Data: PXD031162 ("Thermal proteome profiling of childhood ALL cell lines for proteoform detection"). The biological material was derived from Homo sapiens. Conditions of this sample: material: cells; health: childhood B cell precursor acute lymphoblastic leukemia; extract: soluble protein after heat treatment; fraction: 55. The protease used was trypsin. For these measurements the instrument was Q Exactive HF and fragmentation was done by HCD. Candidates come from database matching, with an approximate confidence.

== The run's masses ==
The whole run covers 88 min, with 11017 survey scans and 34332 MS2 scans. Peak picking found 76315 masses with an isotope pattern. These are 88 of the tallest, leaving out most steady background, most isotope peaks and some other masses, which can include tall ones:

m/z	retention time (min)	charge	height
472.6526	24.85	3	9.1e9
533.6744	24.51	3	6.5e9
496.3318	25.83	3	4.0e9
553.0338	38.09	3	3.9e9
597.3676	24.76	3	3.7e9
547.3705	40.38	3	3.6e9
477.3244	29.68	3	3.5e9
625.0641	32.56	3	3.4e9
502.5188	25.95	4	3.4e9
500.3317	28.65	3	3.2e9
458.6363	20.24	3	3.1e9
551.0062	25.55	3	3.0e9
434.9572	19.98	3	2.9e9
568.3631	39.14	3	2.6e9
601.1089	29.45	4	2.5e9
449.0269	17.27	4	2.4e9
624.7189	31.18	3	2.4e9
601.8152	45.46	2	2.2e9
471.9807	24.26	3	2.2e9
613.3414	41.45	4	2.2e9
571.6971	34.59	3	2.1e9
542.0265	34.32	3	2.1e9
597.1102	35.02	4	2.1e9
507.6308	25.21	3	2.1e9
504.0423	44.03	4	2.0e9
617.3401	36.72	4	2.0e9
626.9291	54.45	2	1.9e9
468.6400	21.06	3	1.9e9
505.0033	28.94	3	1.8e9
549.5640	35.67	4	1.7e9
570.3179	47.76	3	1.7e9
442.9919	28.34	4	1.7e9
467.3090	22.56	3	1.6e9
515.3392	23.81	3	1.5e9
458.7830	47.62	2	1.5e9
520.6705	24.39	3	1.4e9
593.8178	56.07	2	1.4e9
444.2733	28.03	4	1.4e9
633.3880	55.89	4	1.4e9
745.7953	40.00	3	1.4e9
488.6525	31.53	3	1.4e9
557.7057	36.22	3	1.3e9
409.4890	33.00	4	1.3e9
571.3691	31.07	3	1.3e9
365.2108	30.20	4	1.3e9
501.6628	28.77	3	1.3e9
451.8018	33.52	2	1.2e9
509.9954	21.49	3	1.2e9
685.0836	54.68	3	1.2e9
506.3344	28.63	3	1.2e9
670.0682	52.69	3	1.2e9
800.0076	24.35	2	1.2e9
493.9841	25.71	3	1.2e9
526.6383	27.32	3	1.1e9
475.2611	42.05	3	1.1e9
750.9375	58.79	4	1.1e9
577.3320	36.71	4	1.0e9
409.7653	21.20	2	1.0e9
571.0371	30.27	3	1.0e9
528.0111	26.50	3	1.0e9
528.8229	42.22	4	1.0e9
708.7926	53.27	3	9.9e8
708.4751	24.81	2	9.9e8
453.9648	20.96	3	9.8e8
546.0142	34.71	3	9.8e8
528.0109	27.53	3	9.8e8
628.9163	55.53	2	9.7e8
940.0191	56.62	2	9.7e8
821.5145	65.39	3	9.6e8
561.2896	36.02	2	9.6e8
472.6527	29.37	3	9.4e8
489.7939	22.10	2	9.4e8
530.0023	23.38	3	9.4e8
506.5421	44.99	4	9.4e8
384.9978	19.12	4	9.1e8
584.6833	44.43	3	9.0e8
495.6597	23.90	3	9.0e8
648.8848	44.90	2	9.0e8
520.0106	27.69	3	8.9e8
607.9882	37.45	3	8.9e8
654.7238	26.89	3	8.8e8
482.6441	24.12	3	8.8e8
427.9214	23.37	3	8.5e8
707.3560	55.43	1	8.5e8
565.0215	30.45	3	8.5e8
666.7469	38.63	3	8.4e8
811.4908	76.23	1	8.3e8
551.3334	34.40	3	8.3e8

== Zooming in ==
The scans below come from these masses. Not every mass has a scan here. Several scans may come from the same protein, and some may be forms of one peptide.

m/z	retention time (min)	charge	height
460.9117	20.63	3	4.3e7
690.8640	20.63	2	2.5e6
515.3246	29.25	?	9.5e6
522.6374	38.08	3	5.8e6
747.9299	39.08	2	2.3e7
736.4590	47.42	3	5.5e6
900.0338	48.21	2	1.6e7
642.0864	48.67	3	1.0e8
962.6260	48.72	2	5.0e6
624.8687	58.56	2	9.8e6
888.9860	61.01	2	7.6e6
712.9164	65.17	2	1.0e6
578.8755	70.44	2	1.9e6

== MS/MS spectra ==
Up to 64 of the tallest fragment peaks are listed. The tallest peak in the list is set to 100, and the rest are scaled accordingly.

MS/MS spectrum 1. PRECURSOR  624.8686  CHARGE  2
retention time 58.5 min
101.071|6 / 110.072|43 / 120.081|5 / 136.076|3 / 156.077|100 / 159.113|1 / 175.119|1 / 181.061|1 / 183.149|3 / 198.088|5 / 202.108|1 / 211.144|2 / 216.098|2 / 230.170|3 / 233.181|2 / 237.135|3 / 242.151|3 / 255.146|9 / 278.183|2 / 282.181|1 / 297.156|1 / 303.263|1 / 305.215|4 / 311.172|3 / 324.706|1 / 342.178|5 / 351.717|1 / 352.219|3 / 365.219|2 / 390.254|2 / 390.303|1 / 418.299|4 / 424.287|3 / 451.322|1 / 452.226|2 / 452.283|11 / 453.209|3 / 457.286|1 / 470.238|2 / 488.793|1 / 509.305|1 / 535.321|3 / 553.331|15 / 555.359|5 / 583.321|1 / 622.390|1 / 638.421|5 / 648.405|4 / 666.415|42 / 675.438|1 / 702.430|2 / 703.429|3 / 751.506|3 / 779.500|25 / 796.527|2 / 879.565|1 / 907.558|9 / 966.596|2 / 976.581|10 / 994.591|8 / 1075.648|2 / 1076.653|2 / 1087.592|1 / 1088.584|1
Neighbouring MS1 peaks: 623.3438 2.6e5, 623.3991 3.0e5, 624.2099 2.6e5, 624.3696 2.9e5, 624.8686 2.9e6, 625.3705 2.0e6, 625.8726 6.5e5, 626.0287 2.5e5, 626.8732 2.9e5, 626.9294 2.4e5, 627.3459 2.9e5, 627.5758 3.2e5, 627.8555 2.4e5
Best match: (tmtpro)-FTLLQSVH (secure, 99%)
Source protein: Small ribosomal subunit protein uS10m (MRPS10, P82664)
Labelled peaks: imm(Q) = 101.071 | imm(H) = 110.072 | imm(F) = 120.081 | y1 = 156.077 | int(QS-H2O) = 198.088 | int(QS) = 216.098 | y2-H2O = 237.135 | int(LQ) = 242.151 | y2 = 255.146 | whole tag = 305.215 | y3 = 342.178 | a1 = 424.287 | y4-H2O = 452.226 | b1 = 452.283 | y4-NH3 = 453.209 | y4 = 470.238 | b2-H2O = 535.321 | b2 = 553.331 | y5 = 583.321 | a3 = 638.421 | b3-H2O = 648.405 | b3 = 666.415 | a4 = 751.506 | b4 = 779.500 | a5 = 879.565 | b5 = 907.558 | a6 = 966.596 | b6-H2O = 976.581 | b6 = 994.591 | b7-H2O = 1075.648 | b7-H2O isotope = 1076.653

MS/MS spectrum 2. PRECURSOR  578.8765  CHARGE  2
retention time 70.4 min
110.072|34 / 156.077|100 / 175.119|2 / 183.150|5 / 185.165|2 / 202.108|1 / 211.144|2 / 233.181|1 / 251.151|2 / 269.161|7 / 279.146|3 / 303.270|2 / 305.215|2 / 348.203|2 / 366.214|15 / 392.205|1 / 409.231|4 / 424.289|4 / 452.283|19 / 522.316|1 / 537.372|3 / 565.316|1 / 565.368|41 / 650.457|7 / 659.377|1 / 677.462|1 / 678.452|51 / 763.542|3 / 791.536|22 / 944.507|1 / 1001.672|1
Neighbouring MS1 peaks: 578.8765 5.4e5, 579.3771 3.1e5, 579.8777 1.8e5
Best match: (tmtpro)-FLIIPLH (secure, 99%)
Source protein: ATP-dependent DNA/RNA helicase DHX36 (DHX36, Q9H2U1)
Labelled peaks: imm(H) = 110.072 | y1 = 156.077 | int(IP-CO) = 183.150 | int(IP) = 211.144 | y2-H2O = 251.151 | y2 = 269.161 | whole tag = 305.215 | y3-H2O = 348.203 | y3 = 366.214 | a1 = 424.289 | b1 = 452.283 | a2 = 537.372 | b2 = 565.368 | a3 = 650.457 | b3 = 678.452 | a4 = 763.542 | b4 = 791.536 | b6 = 1001.672

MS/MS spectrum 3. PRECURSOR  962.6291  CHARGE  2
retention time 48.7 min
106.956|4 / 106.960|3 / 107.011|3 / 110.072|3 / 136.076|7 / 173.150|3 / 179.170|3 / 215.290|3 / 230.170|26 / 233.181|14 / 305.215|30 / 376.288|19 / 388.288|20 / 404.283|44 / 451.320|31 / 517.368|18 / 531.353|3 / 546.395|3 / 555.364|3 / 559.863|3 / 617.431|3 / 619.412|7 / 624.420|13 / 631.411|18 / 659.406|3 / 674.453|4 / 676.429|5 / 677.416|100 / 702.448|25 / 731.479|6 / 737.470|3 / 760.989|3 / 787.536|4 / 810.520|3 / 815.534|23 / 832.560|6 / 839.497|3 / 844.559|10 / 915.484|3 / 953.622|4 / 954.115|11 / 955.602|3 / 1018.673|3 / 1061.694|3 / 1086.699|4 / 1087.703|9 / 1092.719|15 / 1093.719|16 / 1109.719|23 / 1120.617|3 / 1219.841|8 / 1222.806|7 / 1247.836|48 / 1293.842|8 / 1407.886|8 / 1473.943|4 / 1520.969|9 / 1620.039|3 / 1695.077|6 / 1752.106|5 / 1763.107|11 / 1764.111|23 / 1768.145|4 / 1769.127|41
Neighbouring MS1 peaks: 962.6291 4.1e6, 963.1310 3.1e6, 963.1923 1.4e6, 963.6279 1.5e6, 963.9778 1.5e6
Best match: (tmtpro)-VLNALK(tmtpro)PEK(tmtpro) (secure, 99%)
Source protein: Monofunctional C1-tetrahydrofolate synthase, mitochondrial (MTHFD1L, Q6UB35)
Labelled peaks: whole tag = 305.215 | a1 = 376.288 | b1 = 404.283 | y1 = 451.320 | b2 = 517.368 | int(LK(tmtpro)) = 546.395 | y4(2+) = 555.364 | int(ALK(tmtpro)) = 617.431 | b6(2+) = 624.420 | b3 = 631.411 | y3-H2O = 659.406 | a4 = 674.453 | y3 = 677.416 | b4 = 702.448 | int(NALK(tmtpro)) = 731.479 | b8(2+) = 737.470 | y8(2+) = 760.989 | a5 = 787.536 | b5 = 815.534 | precursor-H2O(2+) = 953.622 | precursor-NH3(2+) = 954.115 | y4 = 1109.719 | a6 = 1219.841 | y5 = 1222.806 | b6 = 1247.836 | y6 = 1293.842 | y7 = 1407.886 | b8 = 1473.943 | y8 = 1520.969

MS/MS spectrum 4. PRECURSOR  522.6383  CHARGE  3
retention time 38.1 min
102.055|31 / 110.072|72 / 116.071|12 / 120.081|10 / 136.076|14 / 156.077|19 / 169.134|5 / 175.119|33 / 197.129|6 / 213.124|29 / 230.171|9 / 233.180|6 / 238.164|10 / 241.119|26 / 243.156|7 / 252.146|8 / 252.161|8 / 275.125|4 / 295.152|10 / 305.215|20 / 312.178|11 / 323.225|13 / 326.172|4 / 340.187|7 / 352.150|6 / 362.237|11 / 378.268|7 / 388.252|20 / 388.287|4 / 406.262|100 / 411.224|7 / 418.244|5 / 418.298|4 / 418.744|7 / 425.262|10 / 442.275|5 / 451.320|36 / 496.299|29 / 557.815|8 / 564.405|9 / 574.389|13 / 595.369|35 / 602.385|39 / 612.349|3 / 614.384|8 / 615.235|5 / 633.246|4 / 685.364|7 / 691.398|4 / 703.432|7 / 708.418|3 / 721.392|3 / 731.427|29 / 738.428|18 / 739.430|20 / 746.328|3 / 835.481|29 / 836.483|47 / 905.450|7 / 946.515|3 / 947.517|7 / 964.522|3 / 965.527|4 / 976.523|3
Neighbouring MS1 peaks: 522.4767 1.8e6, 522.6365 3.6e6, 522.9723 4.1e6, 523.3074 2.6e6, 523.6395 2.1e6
Best match: (tmtpro)-TPVEPE(me)VAIHR (probable, 90%)
Source protein: Small ribosomal subunit protein uS10 (RPS20, P60866)
Labelled peaks: imm(E) = 102.055 | imm(H) = 110.072 | int(PV-CO) = 169.134 | y1 = 175.119 | int(PV) = 197.129 | int(PE(me)-CO) = 213.124 | int(PE(me)) = 241.119 | y2-NH3 = 295.152 | whole tag = 305.215 | y2 = 312.178 | int(PVE) = 326.172 | int(PE(me)V) = 340.187 | a1 = 378.268 | b1 = 406.262 | int(PE(me)VA) = 411.224 | y7(2+) = 418.244 | y3 = 425.262 | y4 = 496.299 | a3 = 574.389 | y5 = 595.369 | b3 = 602.385 | a4 = 703.432 | b4 = 731.427 | y6 = 738.428 | y7 = 835.481 | y8-H2O = 946.515 | y8 = 964.522

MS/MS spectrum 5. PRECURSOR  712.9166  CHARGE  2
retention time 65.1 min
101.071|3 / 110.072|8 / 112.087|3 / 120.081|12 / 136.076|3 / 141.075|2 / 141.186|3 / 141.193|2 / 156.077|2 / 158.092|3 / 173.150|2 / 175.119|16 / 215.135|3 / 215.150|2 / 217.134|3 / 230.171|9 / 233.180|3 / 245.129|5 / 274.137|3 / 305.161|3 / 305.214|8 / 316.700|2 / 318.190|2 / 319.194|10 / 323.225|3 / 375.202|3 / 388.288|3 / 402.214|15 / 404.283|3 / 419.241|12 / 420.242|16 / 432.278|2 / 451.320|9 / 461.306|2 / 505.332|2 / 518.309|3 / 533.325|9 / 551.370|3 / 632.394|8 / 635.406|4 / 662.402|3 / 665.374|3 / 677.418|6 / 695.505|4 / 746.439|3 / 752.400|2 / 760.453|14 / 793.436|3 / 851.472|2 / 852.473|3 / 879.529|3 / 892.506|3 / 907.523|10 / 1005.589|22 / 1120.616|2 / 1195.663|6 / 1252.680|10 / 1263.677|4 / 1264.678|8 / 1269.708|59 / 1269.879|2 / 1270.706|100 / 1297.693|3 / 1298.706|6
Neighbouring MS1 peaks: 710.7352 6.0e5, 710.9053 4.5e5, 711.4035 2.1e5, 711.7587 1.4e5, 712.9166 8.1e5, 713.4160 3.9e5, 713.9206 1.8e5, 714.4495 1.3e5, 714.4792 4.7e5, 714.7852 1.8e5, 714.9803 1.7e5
Best match: (tmtpro)-DIVQFVPFR (secure, 99%)
Source protein: Copine-3 (CPNE3, O75131) (or a close relative)
Labelled peaks: imm(Q) = 101.071 | imm(R-NH3) = 112.087 | imm(F) = 120.081 | y1-NH3 = 158.092 | y1 = 175.119 | y2-NH3 = 305.161 | whole tag = 305.214 | int(VQF) = 375.202 | y3-NH3 = 402.214 | y3 = 419.241 | b1 = 420.242 | a2 = 505.332 | y4 = 518.309 | b2 = 533.325 | b3 = 632.394 | y5 = 665.374 | b4 = 760.453 | y6 = 793.436 | a5 = 879.529 | y7 = 892.506 | b5 = 907.523 | y8 = 1005.589

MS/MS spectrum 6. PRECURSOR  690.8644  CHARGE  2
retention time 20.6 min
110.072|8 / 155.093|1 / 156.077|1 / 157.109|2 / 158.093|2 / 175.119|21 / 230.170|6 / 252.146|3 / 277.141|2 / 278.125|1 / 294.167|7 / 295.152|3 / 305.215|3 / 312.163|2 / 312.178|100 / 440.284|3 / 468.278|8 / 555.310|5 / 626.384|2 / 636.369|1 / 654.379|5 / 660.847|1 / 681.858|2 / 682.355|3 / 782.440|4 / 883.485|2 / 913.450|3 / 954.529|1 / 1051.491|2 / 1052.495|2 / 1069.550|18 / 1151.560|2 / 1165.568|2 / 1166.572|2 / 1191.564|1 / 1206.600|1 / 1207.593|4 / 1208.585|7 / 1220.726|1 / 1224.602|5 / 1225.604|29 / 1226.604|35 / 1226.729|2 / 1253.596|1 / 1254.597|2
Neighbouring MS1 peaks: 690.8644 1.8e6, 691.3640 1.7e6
Best match: (tmtpro)-YSVQTADHR (secure, 99%)
Source protein: Fascin (FSCN1, Q16658)
Labelled peaks: imm(H) = 110.072 | y1-H2O = 157.109 | y1-NH3 = 158.093 | y1 = 175.119 | y2-H2O = 294.167 | y2-NH3 = 295.152 | whole tag = 305.215 | y2 = 312.178 | a1 = 440.284 | b1 = 468.278 | b2 = 555.310 | a3 = 626.384 | b3-H2O = 636.369 | b3 = 654.379 | precursor-H2O(2+) = 681.858 | precursor-NH3(2+) = 682.355 | b4 = 782.440 | b5 = 883.485 | y8 = 913.450 | b6 = 954.529 | b7 = 1069.550 | b8 = 1206.600

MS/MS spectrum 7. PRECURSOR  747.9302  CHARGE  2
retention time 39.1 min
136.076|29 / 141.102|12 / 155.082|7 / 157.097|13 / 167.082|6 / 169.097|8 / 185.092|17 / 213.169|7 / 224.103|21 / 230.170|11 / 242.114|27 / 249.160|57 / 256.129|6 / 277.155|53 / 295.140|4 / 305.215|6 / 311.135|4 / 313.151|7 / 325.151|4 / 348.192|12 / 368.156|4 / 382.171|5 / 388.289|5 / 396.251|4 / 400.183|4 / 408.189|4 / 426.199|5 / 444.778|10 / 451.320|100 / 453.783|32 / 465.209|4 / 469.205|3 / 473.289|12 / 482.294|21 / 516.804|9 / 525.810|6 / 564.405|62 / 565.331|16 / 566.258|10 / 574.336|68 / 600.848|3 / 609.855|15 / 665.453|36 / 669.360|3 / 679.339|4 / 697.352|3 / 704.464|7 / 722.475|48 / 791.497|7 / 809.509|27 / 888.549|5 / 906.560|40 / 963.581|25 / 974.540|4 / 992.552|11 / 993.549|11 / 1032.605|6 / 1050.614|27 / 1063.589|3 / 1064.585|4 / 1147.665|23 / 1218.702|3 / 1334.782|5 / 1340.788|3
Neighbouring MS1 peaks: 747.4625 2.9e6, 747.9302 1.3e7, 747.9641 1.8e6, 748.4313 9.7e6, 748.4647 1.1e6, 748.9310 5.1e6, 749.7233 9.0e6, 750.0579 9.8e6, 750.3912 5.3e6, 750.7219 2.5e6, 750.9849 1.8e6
Best match: YLAPSGPSGTLK(tmtpro) (secure, 99%)
Source protein: Fascin (FSCN1, Q16658)
Labelled peaks: imm(Y) = 136.076 | int(AP-CO) = 141.102 | int(GP) = 155.082 | int(PS-CO) = 157.097 | int(PS-H2O) = 167.082 | int(AP) = 169.097 | int(PS) = 185.092 | int(PSG-H2O) = 224.103 | int(PSG) = 242.114 | a2 = 249.160 | int(APS) = 256.129 | b2 = 277.155 | whole tag = 305.215 | int(APSG) = 313.151 | b3 = 348.192 | int(PSGPS) = 426.199 | y6-H2O(2+) = 444.778 | y1 = 451.320 | y6(2+) = 453.783 | y7-H2O(2+) = 473.289 | y7(2+) = 482.294 | y8-H2O(2+) = 516.804 | y8(2+) = 525.810 | y2 = 564.405 | y9-H2O(2+) = 565.331 | y9(2+) = 574.336 | y10-H2O(2+) = 600.848 | y10(2+) = 609.855 | y3 = 665.453 | y4-H2O = 704.464 | y4 = 722.475 | y5-H2O = 791.497 | y5 = 809.509 | y6-H2O = 888.549 | y6 = 906.560 | y7 = 963.581 | y8-H2O = 1032.605 | y8 = 1050.614 | y9 = 1147.665 | y10 = 1218.702

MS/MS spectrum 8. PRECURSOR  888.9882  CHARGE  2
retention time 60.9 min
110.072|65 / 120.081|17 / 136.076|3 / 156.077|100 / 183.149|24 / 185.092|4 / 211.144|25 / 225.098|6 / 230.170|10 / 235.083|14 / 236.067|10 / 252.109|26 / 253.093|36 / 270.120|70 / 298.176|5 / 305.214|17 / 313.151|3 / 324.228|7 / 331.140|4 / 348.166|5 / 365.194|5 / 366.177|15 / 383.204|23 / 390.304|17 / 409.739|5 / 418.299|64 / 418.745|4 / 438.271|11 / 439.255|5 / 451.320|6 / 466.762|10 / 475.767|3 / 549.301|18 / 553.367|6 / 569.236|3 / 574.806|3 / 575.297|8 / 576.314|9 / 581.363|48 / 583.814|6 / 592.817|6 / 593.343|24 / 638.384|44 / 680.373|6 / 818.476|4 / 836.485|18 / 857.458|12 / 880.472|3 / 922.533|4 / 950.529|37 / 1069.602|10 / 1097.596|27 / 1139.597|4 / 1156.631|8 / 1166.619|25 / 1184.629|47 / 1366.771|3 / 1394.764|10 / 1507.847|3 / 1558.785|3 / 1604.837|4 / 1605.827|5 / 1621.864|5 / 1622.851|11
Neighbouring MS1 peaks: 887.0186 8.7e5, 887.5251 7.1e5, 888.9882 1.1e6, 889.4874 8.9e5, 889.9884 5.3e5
Best match: (tmtpro)-LYGPTNFSPIINH (secure, 99%)
Source protein: Copine-3 (CPNE3, O75131)
Labelled peaks: imm(H) = 110.072 | imm(F) = 120.081 | imm(Y) = 136.076 | y1 = 156.077 | int(PI-CO) = 183.149 | int(SP) = 185.092 | int(PI) = 211.144 | y2-H2O = 252.109 | y2-NH3 = 253.093 | y2 = 270.120 | int(SPI) = 298.176 | whole tag = 305.214 | int(PTN) = 313.151 | int(PII) = 324.228 | y3-H2O = 365.194 | y3-NH3 = 366.177 | y3 = 383.204 | a1 = 390.304 | b1 = 418.299 | int(PIIN) = 438.271 | a2 = 553.367 | y5-NH3 = 576.314 | b2 = 581.363 | y5 = 593.343 | b3 = 638.384 | y6 = 680.373 | b5-H2O = 818.476 | b5 = 836.485 | precursor-NH3(2+) = 880.472 | a6 = 922.533 | b6 = 950.529 | a7 = 1069.602 | b7 = 1097.596 | a8 = 1156.631 | b8-H2O = 1166.619 | b8 = 1184.629 | a10 = 1366.771 | b10 = 1394.764 | b11 = 1507.847

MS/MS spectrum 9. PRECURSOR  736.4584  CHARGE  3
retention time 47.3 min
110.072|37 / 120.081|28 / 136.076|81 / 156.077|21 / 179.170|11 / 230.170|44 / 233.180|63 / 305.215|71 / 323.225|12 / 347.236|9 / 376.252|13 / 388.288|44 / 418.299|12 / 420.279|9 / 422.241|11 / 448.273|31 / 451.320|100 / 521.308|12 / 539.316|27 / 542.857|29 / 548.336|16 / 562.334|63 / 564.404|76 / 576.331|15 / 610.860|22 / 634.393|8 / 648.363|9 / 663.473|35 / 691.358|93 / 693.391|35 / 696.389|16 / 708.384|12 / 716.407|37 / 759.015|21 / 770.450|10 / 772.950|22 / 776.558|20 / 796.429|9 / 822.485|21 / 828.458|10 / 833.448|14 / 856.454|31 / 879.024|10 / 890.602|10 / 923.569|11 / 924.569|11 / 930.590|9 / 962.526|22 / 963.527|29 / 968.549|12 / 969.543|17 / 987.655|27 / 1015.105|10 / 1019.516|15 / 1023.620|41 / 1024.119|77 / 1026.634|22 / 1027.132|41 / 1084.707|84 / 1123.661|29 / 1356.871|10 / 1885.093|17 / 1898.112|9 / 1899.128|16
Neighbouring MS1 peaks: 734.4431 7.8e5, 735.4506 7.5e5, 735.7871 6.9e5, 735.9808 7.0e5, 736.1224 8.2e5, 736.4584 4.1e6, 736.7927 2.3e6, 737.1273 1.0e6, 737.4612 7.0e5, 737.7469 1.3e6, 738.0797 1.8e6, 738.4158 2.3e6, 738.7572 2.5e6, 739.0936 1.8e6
Best match: (tmtpro)-E(me)QDK(tmtpro)PPNLVLK(tmtpro) (probable, 90%)
Source protein: Peptidyl-prolyl cis-trans isomerase-like 4 (PPIL4, Q8WUA2)
Labelled peaks: whole tag = 305.215 | a1 = 420.279 | int(PPNL) = 422.241 | b1 = 448.273 | y1 = 451.320 | int(PPNLV) = 521.308 | y7(2+) = 542.857 | a2 = 548.336 | b4(2+) = 562.334 | y2 = 564.404 | b2 = 576.331 | b5(2+) = 610.860 | int(PPNLVL) = 634.393 | y3 = 663.473 | b3 = 691.358 | b7(2+) = 716.407 | y8(2+) = 759.015 | b8(2+) = 772.950 | y4 = 776.558 | b9(2+) = 822.485 | b10(2+) = 879.024 | y5 = 890.602 | y6 = 987.655 | y7 = 1084.707 | b4 = 1123.661

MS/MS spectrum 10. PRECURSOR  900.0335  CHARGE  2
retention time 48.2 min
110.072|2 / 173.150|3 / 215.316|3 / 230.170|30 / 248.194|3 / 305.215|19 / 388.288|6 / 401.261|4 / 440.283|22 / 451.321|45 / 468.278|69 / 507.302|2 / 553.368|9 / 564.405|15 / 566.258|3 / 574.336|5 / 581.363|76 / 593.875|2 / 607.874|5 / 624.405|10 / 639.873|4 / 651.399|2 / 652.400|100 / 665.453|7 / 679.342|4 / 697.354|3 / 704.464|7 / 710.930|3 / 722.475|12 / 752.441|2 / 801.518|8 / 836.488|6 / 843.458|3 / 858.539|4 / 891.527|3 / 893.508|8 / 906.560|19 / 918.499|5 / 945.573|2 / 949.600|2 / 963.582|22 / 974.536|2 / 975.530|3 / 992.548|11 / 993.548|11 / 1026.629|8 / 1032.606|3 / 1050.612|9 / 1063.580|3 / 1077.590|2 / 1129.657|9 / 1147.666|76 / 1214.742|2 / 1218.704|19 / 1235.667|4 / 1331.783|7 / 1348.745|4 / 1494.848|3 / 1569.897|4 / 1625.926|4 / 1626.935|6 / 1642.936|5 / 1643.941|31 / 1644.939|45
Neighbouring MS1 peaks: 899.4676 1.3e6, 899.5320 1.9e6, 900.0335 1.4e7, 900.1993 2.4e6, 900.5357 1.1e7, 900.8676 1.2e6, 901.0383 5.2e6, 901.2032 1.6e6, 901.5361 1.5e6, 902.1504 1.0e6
Compared with scan 7, this peptide measures about 304.21 Da heavier. Recurring here: scan 7's y3, y4, y6, y7, y8, y9, y9(2+) and y10. Shifted by that mass: that scan's b2 to 581.363, b3 to 652.400.
Best match: (tmtpro)-YLAPSGPSGTLK(tmtpro) (secure, 99%)
Source protein: Fascin (FSCN1, Q16658)
Labelled peaks: whole tag = 305.215 | a1 = 440.283 | y1 = 451.321 | b1 = 468.278 | a2 = 553.368 | y2 = 564.405 | y9(2+) = 574.336 | b2 = 581.363 | a3 = 624.405 | b3 = 652.400 | y3 = 665.453 | y4-H2O = 704.464 | y4 = 722.475 | b5 = 836.488 | precursor-NH3(2+) = 891.527 | b6 = 893.508 | y6 = 906.560 | y7-H2O = 945.573 | y7 = 963.582 | y8-H2O = 1032.606 | y8 = 1050.612 | b8 = 1077.590 | y9-H2O = 1129.657 | y9 = 1147.666 | y10 = 1218.704 | b10 = 1235.667 | y11 = 1331.783 | b11 = 1348.745

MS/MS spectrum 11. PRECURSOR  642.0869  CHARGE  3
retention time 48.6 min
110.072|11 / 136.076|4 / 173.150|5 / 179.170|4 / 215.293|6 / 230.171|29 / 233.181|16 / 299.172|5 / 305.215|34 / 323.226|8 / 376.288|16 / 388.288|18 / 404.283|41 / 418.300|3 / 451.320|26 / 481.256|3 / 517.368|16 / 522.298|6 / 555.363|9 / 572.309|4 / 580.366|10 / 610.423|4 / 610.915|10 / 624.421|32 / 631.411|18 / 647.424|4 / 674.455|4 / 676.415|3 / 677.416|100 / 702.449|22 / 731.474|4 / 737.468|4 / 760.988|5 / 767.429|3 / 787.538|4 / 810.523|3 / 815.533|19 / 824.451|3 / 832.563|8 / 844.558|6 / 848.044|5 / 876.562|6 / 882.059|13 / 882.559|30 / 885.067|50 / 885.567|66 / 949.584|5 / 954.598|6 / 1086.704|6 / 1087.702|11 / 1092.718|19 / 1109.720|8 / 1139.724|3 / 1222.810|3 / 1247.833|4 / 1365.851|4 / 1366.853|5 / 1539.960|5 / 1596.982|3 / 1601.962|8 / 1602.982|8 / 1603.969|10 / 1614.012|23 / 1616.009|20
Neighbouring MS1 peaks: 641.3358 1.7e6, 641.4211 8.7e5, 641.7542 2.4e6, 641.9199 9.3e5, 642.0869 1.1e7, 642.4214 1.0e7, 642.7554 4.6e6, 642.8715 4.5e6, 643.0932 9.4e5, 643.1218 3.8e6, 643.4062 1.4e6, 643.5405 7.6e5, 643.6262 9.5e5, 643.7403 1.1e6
Same neutral mass as scan 3, at another charge and at about the same time. Shared peaks include scan 3's b6(2+), b8(2+), y1, y3, y4, y4(2+), y5 and y8(2+).
Best match: (tmtpro)-VLNALK(tmtpro)PEK(tmtpro) (secure, 99%)
Source protein: Monofunctional C1-tetrahydrofolate synthase, mitochondrial (MTHFD1L, Q6UB35)
Labelled peaks: int(LNA) = 299.172 | whole tag = 305.215 | a1 = 376.288 | b1 = 404.283 | y1 = 451.320 | b2 = 517.368 | y4(2+) = 555.363 | y2 = 580.366 | b6(2+) = 624.421 | b3 = 631.411 | y6(2+) = 647.424 | a4 = 674.455 | y3 = 677.416 | b4 = 702.449 | int(NALK(tmtpro)) = 731.474 | b8(2+) = 737.468 | y8(2+) = 760.988 | a5 = 787.538 | b5 = 815.533 | y4 = 1109.720 | y5 = 1222.810 | b6 = 1247.833

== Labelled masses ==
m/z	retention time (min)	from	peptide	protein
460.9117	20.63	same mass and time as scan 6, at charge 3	(tmtpro)-YSVQTADHR	FSCN1
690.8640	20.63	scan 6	(tmtpro)-YSVQTADHR	FSCN1
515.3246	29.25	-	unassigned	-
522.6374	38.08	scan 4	(tmtpro)-TPVEPE(me)VAIHR	RPS20
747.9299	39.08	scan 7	YLAPSGPSGTLK(tmtpro)	FSCN1
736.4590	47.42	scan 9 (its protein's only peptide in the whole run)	(tmtpro)-E(me)QDK(tmtpro)PPNLVLK(tmtpro)	PPIL4 (rests on one peptide)
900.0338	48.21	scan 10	(tmtpro)-YLAPSGPSGTLK(tmtpro)	FSCN1
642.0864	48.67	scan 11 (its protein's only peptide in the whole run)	(tmtpro)-VLNALK(tmtpro)PEK(tmtpro)	MTHFD1L (rests on one peptide)
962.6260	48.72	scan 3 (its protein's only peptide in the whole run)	(tmtpro)-VLNALK(tmtpro)PEK(tmtpro)	MTHFD1L (rests on one peptide)
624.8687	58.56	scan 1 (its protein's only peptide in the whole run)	(tmtpro)-FTLLQSVH	MRPS10 (rests on one peptide)
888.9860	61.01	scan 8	(tmtpro)-LYGPTNFSPIINH	CPNE3
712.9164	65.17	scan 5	(tmtpro)-DIVQFVPFR	CPNE3 (or a close relative)
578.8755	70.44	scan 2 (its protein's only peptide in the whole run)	(tmtpro)-FLIIPLH	DHX36 (rests on one peptide)

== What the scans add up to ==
- Scans 5 and 8: 2 peptides of Copine-3 (CPNE3, O75131). These scans cover residues 391-403 and 485-493 of its 537 residues. 1 of the peptides could also come from a close relative.
- Scans 6, 7 and 10: 2 peptides of Fascin (FSCN1, Q16658). These scans cover residues 186-194 and 230-241 of its 493 residues.